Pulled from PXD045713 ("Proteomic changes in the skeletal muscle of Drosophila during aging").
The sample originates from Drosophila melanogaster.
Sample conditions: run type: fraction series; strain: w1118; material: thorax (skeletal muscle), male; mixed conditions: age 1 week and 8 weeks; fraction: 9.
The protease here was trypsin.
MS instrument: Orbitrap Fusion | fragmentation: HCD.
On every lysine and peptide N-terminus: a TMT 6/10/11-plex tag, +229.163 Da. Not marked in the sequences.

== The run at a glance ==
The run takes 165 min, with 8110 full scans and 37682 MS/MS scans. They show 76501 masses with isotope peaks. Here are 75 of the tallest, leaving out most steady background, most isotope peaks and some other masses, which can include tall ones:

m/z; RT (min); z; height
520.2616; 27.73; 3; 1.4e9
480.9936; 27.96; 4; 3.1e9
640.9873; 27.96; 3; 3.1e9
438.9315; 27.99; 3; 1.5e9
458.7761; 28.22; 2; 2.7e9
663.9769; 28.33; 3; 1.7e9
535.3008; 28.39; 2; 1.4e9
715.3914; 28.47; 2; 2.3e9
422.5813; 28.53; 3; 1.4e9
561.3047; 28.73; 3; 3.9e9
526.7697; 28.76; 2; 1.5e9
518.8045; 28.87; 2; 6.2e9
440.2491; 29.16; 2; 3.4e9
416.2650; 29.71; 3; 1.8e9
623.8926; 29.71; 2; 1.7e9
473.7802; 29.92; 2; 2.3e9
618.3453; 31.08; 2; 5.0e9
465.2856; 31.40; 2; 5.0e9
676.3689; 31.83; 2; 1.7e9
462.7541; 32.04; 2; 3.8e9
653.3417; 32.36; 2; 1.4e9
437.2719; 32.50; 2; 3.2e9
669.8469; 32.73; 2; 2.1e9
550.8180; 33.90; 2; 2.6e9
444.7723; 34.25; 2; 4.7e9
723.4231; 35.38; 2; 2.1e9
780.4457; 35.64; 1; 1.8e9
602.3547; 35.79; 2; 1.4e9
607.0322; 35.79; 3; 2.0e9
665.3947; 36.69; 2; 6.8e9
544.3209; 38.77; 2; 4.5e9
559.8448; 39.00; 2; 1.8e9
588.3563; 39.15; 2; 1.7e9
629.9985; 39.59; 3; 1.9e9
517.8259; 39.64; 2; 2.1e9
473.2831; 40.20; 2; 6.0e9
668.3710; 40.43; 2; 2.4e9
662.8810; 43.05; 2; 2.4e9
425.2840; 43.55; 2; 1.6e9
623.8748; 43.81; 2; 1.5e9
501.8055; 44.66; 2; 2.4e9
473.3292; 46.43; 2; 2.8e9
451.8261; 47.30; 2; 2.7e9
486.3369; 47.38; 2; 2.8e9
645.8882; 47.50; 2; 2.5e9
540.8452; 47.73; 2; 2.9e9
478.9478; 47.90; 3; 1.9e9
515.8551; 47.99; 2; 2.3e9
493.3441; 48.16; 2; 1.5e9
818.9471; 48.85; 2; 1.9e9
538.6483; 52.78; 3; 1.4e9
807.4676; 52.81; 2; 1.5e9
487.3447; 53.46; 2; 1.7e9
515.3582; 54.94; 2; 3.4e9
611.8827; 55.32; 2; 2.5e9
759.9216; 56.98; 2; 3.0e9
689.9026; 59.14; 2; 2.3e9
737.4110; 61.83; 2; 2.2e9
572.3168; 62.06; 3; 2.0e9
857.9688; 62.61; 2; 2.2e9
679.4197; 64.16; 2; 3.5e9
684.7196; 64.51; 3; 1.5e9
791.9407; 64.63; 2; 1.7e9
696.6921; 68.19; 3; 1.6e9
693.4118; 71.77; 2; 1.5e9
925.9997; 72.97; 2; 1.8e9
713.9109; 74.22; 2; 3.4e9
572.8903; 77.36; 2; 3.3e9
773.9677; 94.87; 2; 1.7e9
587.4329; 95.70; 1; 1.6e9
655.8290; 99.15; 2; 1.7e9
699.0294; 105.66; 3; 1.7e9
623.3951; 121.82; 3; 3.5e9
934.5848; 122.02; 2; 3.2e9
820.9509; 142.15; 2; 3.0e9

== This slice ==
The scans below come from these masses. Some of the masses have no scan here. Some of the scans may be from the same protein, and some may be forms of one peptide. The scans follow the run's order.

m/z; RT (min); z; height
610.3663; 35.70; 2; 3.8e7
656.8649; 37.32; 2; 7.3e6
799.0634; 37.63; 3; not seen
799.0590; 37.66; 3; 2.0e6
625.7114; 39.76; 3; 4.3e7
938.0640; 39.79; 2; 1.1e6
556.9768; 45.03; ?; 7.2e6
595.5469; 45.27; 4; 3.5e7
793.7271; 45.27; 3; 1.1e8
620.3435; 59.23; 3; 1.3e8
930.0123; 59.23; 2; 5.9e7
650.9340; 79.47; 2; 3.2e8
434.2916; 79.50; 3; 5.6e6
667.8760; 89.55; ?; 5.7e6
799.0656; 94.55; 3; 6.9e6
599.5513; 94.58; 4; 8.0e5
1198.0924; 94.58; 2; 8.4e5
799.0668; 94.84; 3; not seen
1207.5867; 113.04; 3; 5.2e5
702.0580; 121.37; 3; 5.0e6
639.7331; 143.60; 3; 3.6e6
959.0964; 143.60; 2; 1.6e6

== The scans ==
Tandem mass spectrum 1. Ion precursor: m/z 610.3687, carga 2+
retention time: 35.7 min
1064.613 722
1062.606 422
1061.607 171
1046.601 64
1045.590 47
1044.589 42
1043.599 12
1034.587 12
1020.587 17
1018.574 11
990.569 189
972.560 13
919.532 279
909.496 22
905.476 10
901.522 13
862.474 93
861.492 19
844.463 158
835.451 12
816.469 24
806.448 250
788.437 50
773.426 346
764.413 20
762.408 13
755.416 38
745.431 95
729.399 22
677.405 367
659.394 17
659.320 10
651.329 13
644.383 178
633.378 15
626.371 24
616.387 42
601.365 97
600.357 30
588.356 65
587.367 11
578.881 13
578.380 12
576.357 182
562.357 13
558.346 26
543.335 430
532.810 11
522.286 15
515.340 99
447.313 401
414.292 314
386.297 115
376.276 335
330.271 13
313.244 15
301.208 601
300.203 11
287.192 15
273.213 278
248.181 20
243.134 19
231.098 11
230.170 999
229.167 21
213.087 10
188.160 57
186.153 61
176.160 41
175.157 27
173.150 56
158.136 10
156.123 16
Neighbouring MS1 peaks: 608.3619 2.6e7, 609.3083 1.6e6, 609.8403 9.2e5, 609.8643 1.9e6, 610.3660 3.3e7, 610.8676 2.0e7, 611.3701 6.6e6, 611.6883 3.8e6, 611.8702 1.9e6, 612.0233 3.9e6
First choice: ALETEAK
Estimated probability: 99%
Could also be: none
Peaks accounted for:
  213.087 ET-H2O internal
  230.170 intact tag
  231.098 ET internal
  243.134 LE internal
  273.213 a1
  301.208 b1
  376.276 y1
  386.297 a2
  414.292 b2
  447.313 y2
  515.340 a3
  543.335 b3
  558.346 y3-H2O
  576.357 y3
  601.365 parent-H2O(2+)
  616.387 a4
  626.371 b4-H2O
  644.383 b4
  659.394 y4-H2O
  677.405 y4
  745.431 a5
  755.416 b5-H2O
  773.426 b5
  788.437 y5-H2O
  806.448 y5
  816.469 a6
  844.463 b6
  901.522 y6-H2O
  919.532 y6

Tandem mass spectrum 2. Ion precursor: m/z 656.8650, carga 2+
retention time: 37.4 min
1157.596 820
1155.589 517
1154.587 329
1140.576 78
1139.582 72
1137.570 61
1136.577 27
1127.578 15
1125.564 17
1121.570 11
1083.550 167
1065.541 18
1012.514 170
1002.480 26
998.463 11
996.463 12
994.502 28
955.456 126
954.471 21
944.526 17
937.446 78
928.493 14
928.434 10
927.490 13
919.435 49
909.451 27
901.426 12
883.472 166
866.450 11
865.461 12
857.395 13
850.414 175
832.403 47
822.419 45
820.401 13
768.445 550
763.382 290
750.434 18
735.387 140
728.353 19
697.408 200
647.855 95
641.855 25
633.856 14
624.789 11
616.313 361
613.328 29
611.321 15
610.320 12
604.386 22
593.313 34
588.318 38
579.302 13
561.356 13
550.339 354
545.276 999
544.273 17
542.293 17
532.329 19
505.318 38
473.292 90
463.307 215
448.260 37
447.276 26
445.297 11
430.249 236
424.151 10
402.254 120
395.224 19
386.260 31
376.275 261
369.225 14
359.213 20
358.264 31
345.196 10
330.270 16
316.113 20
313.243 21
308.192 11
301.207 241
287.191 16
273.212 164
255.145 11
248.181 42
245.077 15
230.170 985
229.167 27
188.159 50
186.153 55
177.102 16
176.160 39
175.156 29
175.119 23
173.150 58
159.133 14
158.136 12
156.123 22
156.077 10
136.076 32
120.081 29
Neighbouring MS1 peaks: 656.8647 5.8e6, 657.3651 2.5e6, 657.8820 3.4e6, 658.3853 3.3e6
First choice: AEDAFSSK
Estimated probability: 90%
Could also be: none
Peaks accounted for:
  120.081 immonium F
  230.170 intact tag
  245.077 ED internal
  273.212 a1
  301.207 b1
  316.113 EDA internal
  358.264 y1-H2O
  376.275 y1
  402.254 a2
  430.249 b2
  445.297 y2-H2O
  463.307 y2
  532.329 y3-H2O
  545.276 b3
  550.339 y3
  588.318 a4
  616.313 b4
  647.855 parent-H2O(2+)
  697.408 y4
  735.387 a5
  750.434 y5-H2O
  763.382 b5
  768.445 y5
  822.419 a6
  832.403 b6-H2O
  850.414 b6
  865.461 y6-H2O
  866.450 y6-NH3
  883.472 y6
  909.451 a7
  919.435 b7-H2O
  937.446 b7
  994.502 y7-H2O
  1012.514 y7

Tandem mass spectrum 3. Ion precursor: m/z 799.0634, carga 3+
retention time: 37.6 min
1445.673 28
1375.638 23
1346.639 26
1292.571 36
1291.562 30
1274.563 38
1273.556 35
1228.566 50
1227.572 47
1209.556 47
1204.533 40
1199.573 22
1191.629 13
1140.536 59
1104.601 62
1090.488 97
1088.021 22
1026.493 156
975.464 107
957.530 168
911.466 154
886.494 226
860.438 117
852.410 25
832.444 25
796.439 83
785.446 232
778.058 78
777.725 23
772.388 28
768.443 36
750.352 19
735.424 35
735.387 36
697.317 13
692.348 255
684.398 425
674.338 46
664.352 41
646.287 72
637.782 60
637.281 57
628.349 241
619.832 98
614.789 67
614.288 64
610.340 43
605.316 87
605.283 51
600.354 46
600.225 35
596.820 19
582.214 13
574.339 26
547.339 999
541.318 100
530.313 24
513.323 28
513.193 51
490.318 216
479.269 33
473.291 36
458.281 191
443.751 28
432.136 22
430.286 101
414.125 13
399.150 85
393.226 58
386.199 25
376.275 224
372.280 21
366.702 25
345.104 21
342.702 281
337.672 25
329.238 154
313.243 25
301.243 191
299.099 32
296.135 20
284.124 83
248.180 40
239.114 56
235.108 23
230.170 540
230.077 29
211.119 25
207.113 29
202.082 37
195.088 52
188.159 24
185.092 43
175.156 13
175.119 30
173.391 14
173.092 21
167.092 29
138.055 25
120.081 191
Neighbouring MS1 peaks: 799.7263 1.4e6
First choice: VEM(ox)SPADDNSFATTHGNK
Estimated probability: 90%
Could also be: none
Peaks accounted for:
  120.081 immonium F
  167.092 HG-CO internal
  173.092 AT internal
  185.092 SP internal
  195.088 HG internal
  202.082 NS internal
  207.113 SF-CO internal
  211.119 TH-CO internal
  230.077 DN internal
  230.170 intact tag
  235.108 SF internal
  239.114 TH internal
  284.124 PAD internal
  296.135 THG internal
  301.243 a1
  329.238 b1
  342.702 y4(2+)
  345.104 DDN internal
  376.275 y1
  393.226 y5(2+)
  399.150 PADD internal
  430.286 a2
  432.136 DDNS internal
  443.751 y6(2+)
  458.281 b2
  473.291 y2-NH3
  479.269 y7(2+)
  490.318 y2
  513.193 PADDN internal
  530.313 y3-NH3
  541.318 b3-CH4SO
  547.339 y3
  600.225 PADDNS internal
  605.316 b3
  628.349 b4-CH4SO
  664.352 a4
  674.338 b4-H2O
  684.398 y4
  692.348 b4
  777.725 parent-CH4SO(3+)
  785.446 y5
  796.439 b6-CH4SO
  832.444 a6
  852.410 y14(2+)
  860.438 b6
  886.494 y6
  911.466 b7-CH4SO
  957.530 y7
  975.464 b7
  1026.493 b8-CH4SO
  1090.488 b8
  1104.601 y8
  1140.536 b9-CH4SO
  1191.629 y9
  1204.533 b9
  1227.572 b10-CH4SO
  1228.566 b10-CH4SO iso1
  1273.556 b10-H2O
  1274.563 b10-H2O iso1
  1291.562 b10
  1292.571 b10 iso1
  1445.673 b12-CH4SO

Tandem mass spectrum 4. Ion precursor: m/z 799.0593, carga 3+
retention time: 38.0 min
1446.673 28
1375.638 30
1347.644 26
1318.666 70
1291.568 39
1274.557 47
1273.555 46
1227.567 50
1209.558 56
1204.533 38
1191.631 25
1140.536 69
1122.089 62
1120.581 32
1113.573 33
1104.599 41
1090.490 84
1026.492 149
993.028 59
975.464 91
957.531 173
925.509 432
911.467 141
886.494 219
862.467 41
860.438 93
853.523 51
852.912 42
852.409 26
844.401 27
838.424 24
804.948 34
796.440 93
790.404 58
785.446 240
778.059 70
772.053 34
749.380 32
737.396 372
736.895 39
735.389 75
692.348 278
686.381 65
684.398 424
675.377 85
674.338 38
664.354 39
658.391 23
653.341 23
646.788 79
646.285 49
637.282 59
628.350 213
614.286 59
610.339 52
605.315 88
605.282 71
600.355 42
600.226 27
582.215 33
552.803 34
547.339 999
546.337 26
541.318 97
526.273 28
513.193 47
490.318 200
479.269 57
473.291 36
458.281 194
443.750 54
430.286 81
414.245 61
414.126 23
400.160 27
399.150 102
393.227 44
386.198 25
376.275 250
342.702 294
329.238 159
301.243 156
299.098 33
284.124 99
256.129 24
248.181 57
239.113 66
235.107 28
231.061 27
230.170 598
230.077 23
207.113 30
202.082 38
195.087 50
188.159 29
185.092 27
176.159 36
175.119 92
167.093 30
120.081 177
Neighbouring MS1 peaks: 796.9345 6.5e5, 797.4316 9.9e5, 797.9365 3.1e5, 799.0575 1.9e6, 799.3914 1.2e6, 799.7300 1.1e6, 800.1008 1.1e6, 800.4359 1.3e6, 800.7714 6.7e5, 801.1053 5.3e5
Same precursor as scan 3 and at about the same time. Recurring here: scan 3's y5(2+), y6, y6(2+), y7, y7(2+), y8, y9 and y14(2+).
First choice: VEM(ox)SPADDNSFATTHGNK
Estimated probability: 99%
Could also be: none
Peaks accounted for:
  120.081 immonium F
  167.093 HG-CO internal
  185.092 SP internal
  195.087 HG internal
  202.082 NS internal
  207.113 SF-CO internal
  230.077 DN internal
  230.170 intact tag
  231.061 DD internal
  235.107 SF internal
  239.113 TH internal
  256.129 SPA internal
  284.124 PAD internal
  301.243 a1
  329.238 b1
  342.702 y4(2+)
  376.275 y1
  393.227 y5(2+)
  399.150 PADD internal
  430.286 a2
  443.750 y6(2+)
  458.281 b2
  473.291 y2-NH3
  479.269 y7(2+)
  490.318 y2
  513.193 PADDN internal
  541.318 b3-CH4SO
  547.339 y3
  552.803 y8(2+)
  600.226 PADDNS internal
  605.315 b3
  628.350 b4-CH4SO
  653.341 y10(2+)
  664.354 a4
  674.338 b4-H2O
  684.398 y4
  692.348 b4
  785.446 y5
  796.440 b6-CH4SO
  852.409 y14(2+)
  852.912 y14(2+) iso1
  860.438 b6
  886.494 y6
  911.467 b7-CH4SO
  957.531 y7
  975.464 b7
  1026.492 b8-CH4SO
  1090.490 b8
  1104.599 y8
  1140.536 b9-CH4SO
  1191.631 y9
  1204.533 b9
  1227.567 b10-CH4SO
  1273.555 b10-H2O
  1274.557 b10-H2O iso1
  1291.568 b10

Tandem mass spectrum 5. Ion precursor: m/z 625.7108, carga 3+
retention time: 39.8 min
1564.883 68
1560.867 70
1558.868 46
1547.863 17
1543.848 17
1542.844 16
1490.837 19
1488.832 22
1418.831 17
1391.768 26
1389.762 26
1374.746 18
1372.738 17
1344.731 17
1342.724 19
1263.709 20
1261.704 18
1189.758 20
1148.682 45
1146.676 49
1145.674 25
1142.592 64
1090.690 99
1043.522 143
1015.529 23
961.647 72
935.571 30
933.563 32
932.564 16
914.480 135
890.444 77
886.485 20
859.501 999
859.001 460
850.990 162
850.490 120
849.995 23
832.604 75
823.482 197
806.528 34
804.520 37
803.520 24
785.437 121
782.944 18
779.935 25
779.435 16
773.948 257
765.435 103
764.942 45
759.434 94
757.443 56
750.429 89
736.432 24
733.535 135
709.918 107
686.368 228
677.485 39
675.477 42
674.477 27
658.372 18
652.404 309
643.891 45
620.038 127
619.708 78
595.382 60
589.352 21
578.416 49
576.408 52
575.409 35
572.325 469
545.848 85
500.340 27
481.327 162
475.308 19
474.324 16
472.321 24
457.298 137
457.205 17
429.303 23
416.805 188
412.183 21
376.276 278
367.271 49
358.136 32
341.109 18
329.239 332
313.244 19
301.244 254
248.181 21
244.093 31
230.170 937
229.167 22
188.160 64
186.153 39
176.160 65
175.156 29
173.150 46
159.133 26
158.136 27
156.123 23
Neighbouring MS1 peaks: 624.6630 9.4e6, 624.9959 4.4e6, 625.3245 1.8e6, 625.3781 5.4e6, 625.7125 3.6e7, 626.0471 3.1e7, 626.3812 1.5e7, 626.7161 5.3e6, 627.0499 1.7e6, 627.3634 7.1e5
First choice: VQDNVEEVKK
Estimated probability: 99%
Could also be: none
Peaks accounted for:
  230.170 intact tag
  244.093 QD internal
  301.244 a1
  329.239 b1
  358.136 QDN internal
  367.271 y2(2+)
  376.276 y1
  416.805 y3(2+)
  429.303 a2
  457.205 QDNV internal
  457.298 b2
  472.321 y4-H2O(2+)
  481.327 y4(2+)
  545.848 y5(2+)
  572.325 b3
  595.382 y6(2+)
  619.708 parent-H2O(3+)
  620.038 parent-NH3(3+)
  643.891 y7-NH3(2+)
  652.404 y7(2+)
  658.372 a4
  686.368 b4
  709.918 y8(2+)
  733.535 y2
  750.429 b9(2+)
  757.443 a5
  764.942 y9-H2O(2+)
  765.435 y9-NH3(2+)
  773.948 y9(2+)
  785.437 b5
  832.604 y3
  886.485 a6
  914.480 b6
  961.647 y4
  1015.529 a7
  1043.522 b7
  1090.690 y5
  1142.592 b8
  1189.758 y6
  1418.831 y8

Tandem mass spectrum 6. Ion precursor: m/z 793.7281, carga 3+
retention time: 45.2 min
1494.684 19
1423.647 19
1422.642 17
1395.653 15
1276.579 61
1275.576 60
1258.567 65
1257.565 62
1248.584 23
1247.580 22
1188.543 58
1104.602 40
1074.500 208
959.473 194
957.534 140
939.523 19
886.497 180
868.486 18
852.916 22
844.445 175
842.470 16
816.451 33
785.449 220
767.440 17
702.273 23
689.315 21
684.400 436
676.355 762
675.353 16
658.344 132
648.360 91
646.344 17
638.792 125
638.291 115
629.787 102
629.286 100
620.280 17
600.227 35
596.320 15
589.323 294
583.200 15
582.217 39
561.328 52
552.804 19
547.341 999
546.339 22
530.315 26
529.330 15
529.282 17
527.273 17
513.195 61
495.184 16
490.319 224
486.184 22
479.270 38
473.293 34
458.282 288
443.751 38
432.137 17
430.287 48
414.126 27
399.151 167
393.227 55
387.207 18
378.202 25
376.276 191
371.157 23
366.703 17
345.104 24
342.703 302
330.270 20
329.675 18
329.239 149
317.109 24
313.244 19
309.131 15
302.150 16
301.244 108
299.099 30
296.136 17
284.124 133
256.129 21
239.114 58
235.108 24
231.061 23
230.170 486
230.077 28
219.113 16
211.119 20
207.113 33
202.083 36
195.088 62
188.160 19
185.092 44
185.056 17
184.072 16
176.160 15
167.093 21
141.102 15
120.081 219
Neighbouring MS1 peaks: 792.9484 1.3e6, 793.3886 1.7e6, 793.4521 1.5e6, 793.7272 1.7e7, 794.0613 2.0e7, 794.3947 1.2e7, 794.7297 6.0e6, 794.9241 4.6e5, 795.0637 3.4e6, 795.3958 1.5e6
Against scan 4, this peptide measures about 15.99 Da lighter. Shared peaks include scan 4's y5, y5(2+), y6, y6(2+), y7, y7(2+), y8 and y8(2+). Shifted by that mass: that scan's b3 to 589.323, b4 to 676.355, b6 to 844.445, b7 to 959.473, b8 to 1074.500.
First choice: VEMSPADDNSFATTHGNK
Estimated probability: 99%
Could also be: none
Peaks accounted for:
  120.081 immonium F
  167.093 HG-CO internal
  184.072 NS-H2O internal
  185.092 SP internal
  195.088 HG internal
  202.083 NS internal
  207.113 SF-CO internal
  211.119 TH-CO internal
  219.113 FA internal
  230.077 DN internal
  230.170 intact tag
  231.061 DD internal
  235.108 SF internal
  239.114 TH internal
  256.129 SPA internal
  284.124 PAD internal
  296.136 THG internal
  299.099 DNS-H2O internal
  301.244 a1
  309.131 HGN internal
  317.109 DNS internal
  329.239 b1
  342.703 y4(2+)
  345.104 DDN internal
  371.157 SPAD internal
  376.276 y1
  393.227 y5(2+)
  399.151 PADD internal
  430.287 a2
  432.137 DDNS internal
  443.751 y6(2+)
  458.282 b2
  473.293 y2-NH3
  479.270 y7(2+)
  490.319 y2
  513.195 PADDN internal
  529.330 y3-H2O
  530.315 y3-NH3
  547.341 y3
  552.804 y8(2+)
  561.328 a3
  589.323 b3
  596.320 y9(2+)
  600.227 PADDNS internal
  648.360 a4
  658.344 b4-H2O
  676.355 b4
  684.400 y4
  767.440 y5-H2O
  785.449 y5
  816.451 a6
  844.445 b6
  868.486 y6-H2O
  886.497 y6
  939.523 y7-H2O
  957.534 y7
  959.473 b7
  1074.500 b8
  1104.602 y8
  1188.543 b9
  1247.580 a10
  1248.584 a10 iso1
  1257.565 b10-H2O
  1258.567 b10-H2O iso1
  1275.576 b10
  1276.579 b10 iso1
  1422.642 b11
  1423.647 b11 iso1

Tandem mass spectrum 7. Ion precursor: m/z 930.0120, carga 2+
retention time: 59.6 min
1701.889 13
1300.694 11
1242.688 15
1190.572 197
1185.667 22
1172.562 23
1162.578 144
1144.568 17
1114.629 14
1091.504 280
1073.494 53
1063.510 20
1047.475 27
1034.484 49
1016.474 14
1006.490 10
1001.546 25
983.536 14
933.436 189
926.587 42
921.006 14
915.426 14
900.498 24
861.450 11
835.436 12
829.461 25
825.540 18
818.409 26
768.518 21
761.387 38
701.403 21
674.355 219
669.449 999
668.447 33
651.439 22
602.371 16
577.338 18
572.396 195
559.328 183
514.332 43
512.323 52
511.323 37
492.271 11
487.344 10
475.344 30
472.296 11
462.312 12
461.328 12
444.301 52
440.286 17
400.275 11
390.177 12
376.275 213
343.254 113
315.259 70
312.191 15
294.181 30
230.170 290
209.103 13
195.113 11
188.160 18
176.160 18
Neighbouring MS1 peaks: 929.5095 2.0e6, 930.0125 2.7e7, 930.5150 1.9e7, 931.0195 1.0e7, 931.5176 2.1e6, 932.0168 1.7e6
First choice: LTDDSGDTGVPPVK
Estimated probability: 99%
Could also be: none
Peaks accounted for:
  195.113 PP internal
  230.170 intact tag
  294.181 VPP internal
  315.259 a1
  343.254 b1
  376.275 y1
  444.301 b2
  475.344 y2
  559.328 b3
  572.396 y3
  651.439 y4-H2O
  669.449 y4
  674.355 b4
  761.387 b5
  768.518 y5
  818.409 b6
  825.540 y6
  915.426 b7-H2O
  921.006 parent-H2O(2+)
  926.587 y7
  933.436 b7
  1006.490 a8
  1016.474 b8-H2O
  1034.484 b8
  1063.510 a9
  1073.494 b9-H2O
  1091.504 b9
  1162.578 a10
  1172.562 b10-H2O
  1185.667 y10
  1190.572 b10
  1300.694 y11

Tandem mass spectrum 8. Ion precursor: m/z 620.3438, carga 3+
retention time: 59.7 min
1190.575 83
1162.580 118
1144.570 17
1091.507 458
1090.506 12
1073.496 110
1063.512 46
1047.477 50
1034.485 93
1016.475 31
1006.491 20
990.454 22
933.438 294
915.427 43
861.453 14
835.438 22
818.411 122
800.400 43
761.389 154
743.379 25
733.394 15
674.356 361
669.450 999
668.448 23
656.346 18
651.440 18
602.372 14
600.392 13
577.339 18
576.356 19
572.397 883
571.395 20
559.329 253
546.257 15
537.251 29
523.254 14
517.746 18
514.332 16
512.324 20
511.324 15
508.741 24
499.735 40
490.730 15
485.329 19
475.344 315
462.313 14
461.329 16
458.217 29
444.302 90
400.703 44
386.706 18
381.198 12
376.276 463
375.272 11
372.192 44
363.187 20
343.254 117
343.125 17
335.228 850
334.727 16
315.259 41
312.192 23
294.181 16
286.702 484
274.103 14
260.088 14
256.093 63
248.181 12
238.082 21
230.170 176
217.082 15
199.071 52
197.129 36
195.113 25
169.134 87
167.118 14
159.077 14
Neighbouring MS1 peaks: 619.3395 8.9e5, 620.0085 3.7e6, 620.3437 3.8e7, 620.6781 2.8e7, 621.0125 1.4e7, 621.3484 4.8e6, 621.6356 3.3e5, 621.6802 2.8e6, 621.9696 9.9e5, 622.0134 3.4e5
Same neutral mass as scan 7, at another charge and at about the same time. Recurring here: scan 7's b7, b8, b9, b10, y1, y2, y3 and y4.
First choice: LTDDSGDTGVPPVK
Estimated probability: 99%
Could also be: none
Peaks accounted for:
  159.077 TG internal
  167.118 PP-CO internal
  169.134 VP-CO internal
  195.113 PP internal
  197.129 VP internal
  199.071 TD-H2O internal
  217.082 TD internal
  230.170 intact tag
  256.093 GDT-H2O internal
  260.088 DSG internal
  274.103 GDT internal
  286.702 y3(2+)
  294.181 VPP internal
  315.259 a1
  335.228 y4(2+)
  343.254 b1
  376.276 y1
  444.302 b2
  475.344 y2
  559.329 b3
  572.397 y3
  651.440 y4-H2O
  656.346 b4-H2O
  669.450 y4
  674.356 b4
  733.394 a5
  743.379 b5-H2O
  761.389 b5
  800.400 b6-H2O
  818.411 b6
  915.427 b7-H2O
  933.438 b7
  1006.491 a8
  1016.475 b8-H2O
  1034.485 b8
  1063.512 a9
  1073.496 b9-H2O
  1091.507 b9
  1162.580 a10
  1190.575 b10

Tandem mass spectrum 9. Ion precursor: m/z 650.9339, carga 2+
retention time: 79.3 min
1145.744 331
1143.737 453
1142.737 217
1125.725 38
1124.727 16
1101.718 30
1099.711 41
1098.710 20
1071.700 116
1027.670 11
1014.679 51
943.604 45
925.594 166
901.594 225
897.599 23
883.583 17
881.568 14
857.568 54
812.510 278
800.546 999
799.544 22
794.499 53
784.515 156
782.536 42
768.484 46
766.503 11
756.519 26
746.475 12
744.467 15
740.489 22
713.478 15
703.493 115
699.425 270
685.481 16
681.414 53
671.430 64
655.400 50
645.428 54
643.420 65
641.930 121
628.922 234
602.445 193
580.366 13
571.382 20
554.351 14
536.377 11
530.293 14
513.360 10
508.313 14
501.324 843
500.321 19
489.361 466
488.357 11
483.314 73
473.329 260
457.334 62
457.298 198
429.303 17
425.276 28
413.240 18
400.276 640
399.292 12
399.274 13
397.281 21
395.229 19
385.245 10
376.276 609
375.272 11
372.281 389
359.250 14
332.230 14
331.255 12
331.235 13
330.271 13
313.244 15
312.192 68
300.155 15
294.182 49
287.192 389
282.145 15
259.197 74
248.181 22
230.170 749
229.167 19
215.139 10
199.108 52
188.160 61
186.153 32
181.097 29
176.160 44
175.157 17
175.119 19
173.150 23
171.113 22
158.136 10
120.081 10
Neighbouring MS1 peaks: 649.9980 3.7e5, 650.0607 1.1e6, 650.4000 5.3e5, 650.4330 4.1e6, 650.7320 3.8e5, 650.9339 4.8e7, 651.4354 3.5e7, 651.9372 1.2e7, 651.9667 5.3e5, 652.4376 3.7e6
First choice: GLTPTILK
Estimated probability: 99%
Could also be: none
Peaks accounted for:
  171.113 TP-CO internal
  181.097 TP-H2O internal
  199.108 TP internal
  215.139 LT internal
  230.170 intact tag
  259.197 a1
  282.145 TPT-H2O internal
  287.192 b1
  294.182 LTP-H2O internal
  300.155 TPT internal
  312.192 LTP internal
  359.250 y1-NH3
  372.281 a2
  376.276 y1
  400.276 b2
  413.240 LTPT internal
  425.276 PTIL internal
  473.329 a3
  483.314 b3-H2O
  489.361 y2
  501.324 b3
  580.366 b4-H2O
  602.445 y3
  641.930 parent-H2O(2+)
  671.430 a5
  681.414 b5-H2O
  685.481 y4-H2O
  699.425 b5
  703.493 y4
  782.536 y5-H2O
  784.515 a6
  794.499 b6-H2O
  800.546 y5
  812.510 b6
  883.583 y6-H2O
  897.599 a7
  901.594 y6
  925.594 b7
  1014.679 y7

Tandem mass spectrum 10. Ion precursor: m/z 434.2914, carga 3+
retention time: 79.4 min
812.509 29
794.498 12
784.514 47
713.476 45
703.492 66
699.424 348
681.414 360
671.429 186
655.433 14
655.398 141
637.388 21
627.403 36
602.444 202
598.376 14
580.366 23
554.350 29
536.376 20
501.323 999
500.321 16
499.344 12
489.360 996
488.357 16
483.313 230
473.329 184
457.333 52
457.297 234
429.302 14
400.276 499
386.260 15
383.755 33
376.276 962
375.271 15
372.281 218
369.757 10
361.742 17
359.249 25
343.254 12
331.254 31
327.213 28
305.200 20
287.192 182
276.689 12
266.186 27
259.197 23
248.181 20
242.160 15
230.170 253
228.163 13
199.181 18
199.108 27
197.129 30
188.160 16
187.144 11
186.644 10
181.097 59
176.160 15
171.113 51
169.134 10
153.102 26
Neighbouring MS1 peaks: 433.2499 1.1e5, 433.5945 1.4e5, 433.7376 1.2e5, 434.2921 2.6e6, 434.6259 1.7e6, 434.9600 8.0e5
Same neutral mass as scan 9, in a different charge state and at about the same time. The peaks in common include scan 9's b2, b3, b5, b6, y1, y2, y3 and y4.
First choice: GLTPTILK
Estimated probability: 99%
Could also be: none
Peaks accounted for:
  171.113 TP-CO internal
  181.097 TP-H2O internal
  199.108 TP internal
  230.170 intact tag
  259.197 a1
  287.192 b1
  359.249 y1-NH3
  372.281 a2
  376.276 y1
  400.276 b2
  473.329 a3
  483.313 b3-H2O
  489.360 y2
  501.323 b3
  580.366 b4-H2O
  598.376 b4
  602.444 y3
  671.429 a5
  681.414 b5-H2O
  699.424 b5
  703.492 y4
  784.514 a6
  794.498 b6-H2O
  812.509 b6

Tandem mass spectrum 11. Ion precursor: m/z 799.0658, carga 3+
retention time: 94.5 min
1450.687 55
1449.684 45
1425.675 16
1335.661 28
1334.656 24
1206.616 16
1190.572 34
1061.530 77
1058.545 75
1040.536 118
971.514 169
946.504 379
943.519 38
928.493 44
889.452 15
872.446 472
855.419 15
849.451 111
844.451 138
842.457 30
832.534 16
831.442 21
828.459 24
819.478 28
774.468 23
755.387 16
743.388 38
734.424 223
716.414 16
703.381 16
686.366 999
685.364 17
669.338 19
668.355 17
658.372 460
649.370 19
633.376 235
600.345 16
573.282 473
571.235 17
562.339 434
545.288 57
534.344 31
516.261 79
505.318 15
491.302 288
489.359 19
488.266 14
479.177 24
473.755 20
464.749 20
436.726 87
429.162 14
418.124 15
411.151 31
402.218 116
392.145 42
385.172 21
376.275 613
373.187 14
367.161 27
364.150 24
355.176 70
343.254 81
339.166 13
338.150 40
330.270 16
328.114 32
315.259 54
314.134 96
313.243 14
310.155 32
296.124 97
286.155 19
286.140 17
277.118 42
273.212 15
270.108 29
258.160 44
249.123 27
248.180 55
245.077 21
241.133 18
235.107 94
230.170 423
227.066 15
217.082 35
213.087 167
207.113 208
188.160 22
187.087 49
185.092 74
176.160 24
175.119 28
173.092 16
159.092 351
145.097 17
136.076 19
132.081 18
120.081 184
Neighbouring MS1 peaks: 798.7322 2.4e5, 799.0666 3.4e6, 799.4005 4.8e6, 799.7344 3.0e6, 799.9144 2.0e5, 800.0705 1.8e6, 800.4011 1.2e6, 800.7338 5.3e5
First choice: GDNGIWVSFEDPDTAADK
Estimated probability: 99%
Could also be: none
Peaks accounted for:
  120.081 immonium F
  145.097 TA-CO internal
  159.092 immonium W
  173.092 TA internal
  185.092 DP-CO internal
  207.113 SF-CO internal
  213.087 DP internal
  217.082 DT internal
  227.066 ED-H2O internal
  230.170 intact tag
  235.107 SF internal
  245.077 ED internal
  249.123 FE-CO internal
  258.160 WV-CO internal
  277.118 FE internal
  286.155 WV internal
  296.124 PDT-H2O internal
  314.134 PDT internal
  328.114 DPD internal
  355.176 WVS-H2O internal
  364.150 SFE internal
  373.187 WVS internal
  376.275 y1
  385.172 PDTA internal
  392.145 FED internal
  402.218 b2
  429.162 DPDT internal
  464.749 y7-H2O(2+)
  473.755 y7(2+)
  479.177 SFED internal
  488.266 a3
  491.302 y2
  516.261 b3
  545.288 a4
  562.339 y3
  571.235 PDTAAD internal
  573.282 b4
  633.376 y4
  658.372 a5
  668.355 b5-H2O
  669.338 b5-NH3
  686.366 b5
  716.414 y5-H2O
  734.424 y5
  831.442 y6-H2O
  844.451 a6
  849.451 y6
  855.419 y13(2+)
  872.446 b6
  928.493 y7-H2O
  943.519 a7
  946.504 y7
  971.514 b7
  1040.536 b8-H2O
  1058.545 b8
  1061.530 y8
  1190.572 y9
  1334.656 b10
  1335.661 b10 iso1
  1449.684 b11
  1450.687 b11 iso1

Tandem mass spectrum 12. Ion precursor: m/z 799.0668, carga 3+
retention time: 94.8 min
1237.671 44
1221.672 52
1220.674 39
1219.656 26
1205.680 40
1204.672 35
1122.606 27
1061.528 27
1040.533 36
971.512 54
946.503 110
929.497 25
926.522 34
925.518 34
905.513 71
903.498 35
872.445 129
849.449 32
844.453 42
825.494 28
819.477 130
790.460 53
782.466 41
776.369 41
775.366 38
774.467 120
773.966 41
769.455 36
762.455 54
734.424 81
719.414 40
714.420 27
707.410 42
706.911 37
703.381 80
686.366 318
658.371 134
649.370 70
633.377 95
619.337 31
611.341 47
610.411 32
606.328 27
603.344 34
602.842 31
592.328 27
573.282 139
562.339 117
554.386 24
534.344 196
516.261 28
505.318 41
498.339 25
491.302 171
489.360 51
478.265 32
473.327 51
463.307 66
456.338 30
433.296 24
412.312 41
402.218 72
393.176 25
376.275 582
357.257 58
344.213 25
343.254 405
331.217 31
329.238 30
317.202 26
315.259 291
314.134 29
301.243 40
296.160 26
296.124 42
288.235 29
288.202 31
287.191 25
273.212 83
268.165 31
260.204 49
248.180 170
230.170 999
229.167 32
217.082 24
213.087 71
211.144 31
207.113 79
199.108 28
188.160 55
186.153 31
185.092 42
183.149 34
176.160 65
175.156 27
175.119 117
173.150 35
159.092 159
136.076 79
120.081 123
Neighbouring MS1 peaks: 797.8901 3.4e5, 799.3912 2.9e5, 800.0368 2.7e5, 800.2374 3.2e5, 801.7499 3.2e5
The same precursor as scan 11 and at about the same time. Recurring here: that scan's y1, y2, y3, y4, y5, y6, y7 and y8.
First choice: GDNGIWVSFEDPDTAADK
Estimated probability: 99%
Could also be: none
Peaks accounted for:
  120.081 immonium F
  159.092 immonium W
  230.170 intact tag
  287.191 b1
  296.124 PDT-H2O internal
  314.134 PDT internal
  376.275 y1
  402.218 b2
  491.302 y2
  516.261 b3
  562.339 y3
  573.282 b4
  633.377 y4
  658.371 a5
  686.366 b5
  734.424 y5
  844.453 a6
  849.449 y6
  872.445 b6
  946.503 y7
  971.512 b7
  1040.533 b8-H2O
  1061.528 y8

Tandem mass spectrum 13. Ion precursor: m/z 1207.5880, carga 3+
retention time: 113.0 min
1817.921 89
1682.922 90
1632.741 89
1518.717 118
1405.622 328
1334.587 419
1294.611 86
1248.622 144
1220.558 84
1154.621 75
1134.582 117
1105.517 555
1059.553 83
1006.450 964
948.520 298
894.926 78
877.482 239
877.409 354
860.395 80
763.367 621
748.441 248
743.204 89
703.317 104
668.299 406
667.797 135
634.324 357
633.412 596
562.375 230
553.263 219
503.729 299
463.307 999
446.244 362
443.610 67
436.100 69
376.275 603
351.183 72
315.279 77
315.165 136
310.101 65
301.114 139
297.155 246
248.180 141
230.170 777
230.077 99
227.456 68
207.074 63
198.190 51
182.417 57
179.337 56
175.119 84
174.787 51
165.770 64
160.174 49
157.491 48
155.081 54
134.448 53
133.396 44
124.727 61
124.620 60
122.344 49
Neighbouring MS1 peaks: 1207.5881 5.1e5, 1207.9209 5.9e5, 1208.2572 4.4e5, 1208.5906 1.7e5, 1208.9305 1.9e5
First choice: TDSTENEVNDAINSIVAAANNNGEAEDAVSK
Estimated probability: 99%
Could also be: none
Peaks accounted for:
  230.077 ND internal
  230.170 intact tag
  297.155 INS-H2O internal
  301.114 NDA internal
  315.165 INS internal
  376.275 y1
  446.244 b2
  463.307 y2
  562.375 y3
  633.412 y4
  634.324 b4
  748.441 y5
  763.367 b5
  877.409 b6
  877.482 y6
  948.520 y7
  1006.450 b7
  1059.553 y8-H2O
  1105.517 b8
  1134.582 y9
  1248.622 y10
  1334.587 b10
  1405.622 b11
  1518.717 b12
  1632.741 b13

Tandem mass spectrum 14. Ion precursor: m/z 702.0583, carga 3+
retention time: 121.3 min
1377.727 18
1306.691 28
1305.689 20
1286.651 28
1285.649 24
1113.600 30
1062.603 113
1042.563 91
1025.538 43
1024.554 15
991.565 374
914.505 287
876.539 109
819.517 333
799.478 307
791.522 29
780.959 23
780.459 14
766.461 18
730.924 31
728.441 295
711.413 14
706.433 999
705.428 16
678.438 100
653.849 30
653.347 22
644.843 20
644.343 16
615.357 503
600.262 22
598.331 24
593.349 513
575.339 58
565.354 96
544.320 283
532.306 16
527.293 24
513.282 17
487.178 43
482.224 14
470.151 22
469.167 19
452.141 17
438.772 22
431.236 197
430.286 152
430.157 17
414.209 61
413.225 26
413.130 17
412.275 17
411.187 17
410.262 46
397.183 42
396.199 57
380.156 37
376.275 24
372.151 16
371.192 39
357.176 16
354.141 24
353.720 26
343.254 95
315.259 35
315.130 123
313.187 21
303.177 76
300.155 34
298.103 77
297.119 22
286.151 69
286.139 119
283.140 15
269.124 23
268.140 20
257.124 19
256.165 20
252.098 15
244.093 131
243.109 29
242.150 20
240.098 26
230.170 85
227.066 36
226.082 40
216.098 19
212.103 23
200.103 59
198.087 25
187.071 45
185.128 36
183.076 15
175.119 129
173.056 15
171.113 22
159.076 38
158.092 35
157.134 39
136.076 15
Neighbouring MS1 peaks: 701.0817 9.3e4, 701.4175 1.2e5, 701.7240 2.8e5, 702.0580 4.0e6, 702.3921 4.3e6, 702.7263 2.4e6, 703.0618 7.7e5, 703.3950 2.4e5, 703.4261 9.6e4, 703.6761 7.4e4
First choice: LSYLLGDAQDALAIQQR
Estimated probability: 99%
Could also be: none
Peaks accounted for:
  136.076 immonium Y
  157.134 AL-CO internal
  158.092 y1-NH3
  159.076 DA-CO internal
  171.113 LG internal
  173.056 GD internal
  175.119 y1
  185.128 AL internal
  187.071 DA internal
  200.103 AQ internal
  216.098 QD-CO internal
  230.170 intact tag
  242.150 IQ internal
  244.093 QD internal
  256.165 ALA internal
  257.124 QQ internal
  286.139 LGD internal
  286.151 y2-NH3
  300.155 DAL internal
  303.177 y2
  313.187 AIQ internal
  315.130 DAQ internal
  315.259 a1
  343.254 b1
  357.176 LGDA internal
  371.192 DALA internal
  372.151 GDAQ internal
  412.275 b2-H2O
  413.225 y3-H2O
  414.209 y3-NH3
  430.157 DAQD internal
  430.286 b2
  431.236 y3
  527.293 y4-NH3
  544.320 y4
  565.354 a3
  575.339 b3-H2O
  593.349 b3
  598.331 y5-NH3
  615.357 y5
  678.438 a4
  706.433 b4
  711.413 y6-NH3
  728.441 y6
  791.522 a5
  799.478 y7
  819.517 b5
  876.539 b6
  914.505 y8
  991.565 b7
  1024.554 y9-H2O
  1025.538 y9-NH3
  1042.563 y9
  1062.603 b8
  1113.600 y10
  1285.649 y12
  1286.651 y12 iso1
  1305.689 b10
  1306.691 b10 iso1

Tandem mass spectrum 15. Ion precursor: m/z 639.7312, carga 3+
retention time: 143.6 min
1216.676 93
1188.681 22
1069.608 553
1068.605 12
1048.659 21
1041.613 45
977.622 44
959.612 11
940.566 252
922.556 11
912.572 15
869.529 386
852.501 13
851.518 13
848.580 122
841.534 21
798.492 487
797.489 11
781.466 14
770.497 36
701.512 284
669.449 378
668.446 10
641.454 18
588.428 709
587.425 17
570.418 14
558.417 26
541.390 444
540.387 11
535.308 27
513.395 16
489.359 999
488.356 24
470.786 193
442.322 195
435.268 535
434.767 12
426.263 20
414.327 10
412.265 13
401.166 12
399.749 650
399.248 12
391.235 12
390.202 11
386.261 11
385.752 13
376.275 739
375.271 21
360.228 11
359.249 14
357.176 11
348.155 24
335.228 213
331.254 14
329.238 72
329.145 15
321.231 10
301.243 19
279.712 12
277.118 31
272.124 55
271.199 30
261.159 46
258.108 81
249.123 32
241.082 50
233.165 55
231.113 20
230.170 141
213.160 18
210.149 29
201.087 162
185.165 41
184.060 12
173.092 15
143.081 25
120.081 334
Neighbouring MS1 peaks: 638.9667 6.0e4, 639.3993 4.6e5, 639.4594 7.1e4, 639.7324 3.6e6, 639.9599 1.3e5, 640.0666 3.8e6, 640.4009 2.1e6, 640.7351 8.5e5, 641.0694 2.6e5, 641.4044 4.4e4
First choice: VLVQEAAEFLVLK
Estimated probability: 99%
Could also be: none
Peaks accounted for:
  120.081 immonium F
  143.081 AA internal
  173.092 EA-CO internal
  185.165 LV-CO internal
  201.087 EA internal
  213.160 LV internal
  230.170 intact tag
  233.165 FL-CO internal
  249.123 EF-CO internal
  258.108 QE internal
  261.159 FL internal
  272.124 EAA internal
  277.118 EF internal
  301.243 a1
  329.145 QEA internal
  329.238 b1
  348.155 AEF internal
  357.176 VQE internal
  359.249 y1-NH3
  360.228 FLV internal
  376.275 y1
  390.202 EFL internal
  401.166 EAAE internal
  414.327 a2
  442.322 b2
  489.359 y2
  513.395 a3
  541.390 b3
  570.418 y3-H2O
  588.428 y3
  641.454 a4
  669.449 b4
  701.512 y4
  770.497 a5
  781.466 b5-NH3
  798.492 b5
  841.534 a6
  848.580 y5
  851.518 b6-H2O
  852.501 b6-NH3
  869.529 b6
  912.572 a7
  922.556 b7-H2O
  940.566 b7
  959.612 y6-H2O
  977.622 y6
  1041.613 a8
  1048.659 y7
  1069.608 b8
  1188.681 a9
  1216.676 b9

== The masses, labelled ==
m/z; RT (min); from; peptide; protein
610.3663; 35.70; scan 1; ALETEAK; clu
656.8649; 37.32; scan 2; AEDAFSSK; clu
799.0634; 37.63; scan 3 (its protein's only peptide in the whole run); VEM(ox)SPADDNSFATTHGNK; GH08457p (Q9VUF9) (rests on one peptide)
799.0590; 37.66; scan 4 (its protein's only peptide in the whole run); VEM(ox)SPADDNSFATTHGNK; GH08457p (Q9VUF9) (rests on one peptide)
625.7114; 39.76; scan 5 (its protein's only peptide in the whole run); VQDNVEEVKK; Syx1A (rests on one peptide)
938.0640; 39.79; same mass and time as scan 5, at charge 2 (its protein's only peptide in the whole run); VQDNVEEVKK; Syx1A (rests on one peptide)
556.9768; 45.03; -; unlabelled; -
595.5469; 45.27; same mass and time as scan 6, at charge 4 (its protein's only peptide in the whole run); VEMSPADDNSFATTHGNK; GH08457p (Q9VUF9) (rests on one peptide)
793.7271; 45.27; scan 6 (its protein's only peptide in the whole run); VEMSPADDNSFATTHGNK; GH08457p (Q9VUF9) (rests on one peptide)
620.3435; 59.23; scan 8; LTDDSGDTGVPPVK; Idgf6
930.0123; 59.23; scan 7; LTDDSGDTGVPPVK; Idgf6
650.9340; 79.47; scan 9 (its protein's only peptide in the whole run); GLTPTILK; sea (rests on one peptide)
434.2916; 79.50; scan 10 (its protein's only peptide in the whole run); GLTPTILK; sea (rests on one peptide)
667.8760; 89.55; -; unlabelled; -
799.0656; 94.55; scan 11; GDNGIWVSFEDPDTAADK; Idgf6
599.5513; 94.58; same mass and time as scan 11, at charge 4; GDNGIWVSFEDPDTAADK; Idgf6
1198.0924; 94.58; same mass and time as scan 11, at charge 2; GDNGIWVSFEDPDTAADK; Idgf6
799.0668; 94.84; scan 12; GDNGIWVSFEDPDTAADK; Idgf6
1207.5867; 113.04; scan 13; TDSTENEVNDAINSIVAAANNNGEAEDAVSK; clu
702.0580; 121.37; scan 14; LSYLLGDAQDALAIQQR; clu
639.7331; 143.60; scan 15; VLVQEAAEFLVLK; clu
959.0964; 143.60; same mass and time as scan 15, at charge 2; VLVQEAAEFLVLK; clu

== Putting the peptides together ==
- Scans 1, 2, 13, 14 and 15: 5 peptides of Protein clueless (clu, A1ZAB5). These scans cover residues 2-8, 425-432, 845-857, 1154-1170 and 1392-1422 of its 1448 residues.
- Scans 7, 8, 11 and 12: 2 peptides of Imaginal disk growth factor 6 (Idgf6, Q23997). These scans cover residues 315-328 and 392-409 of its 452 residues.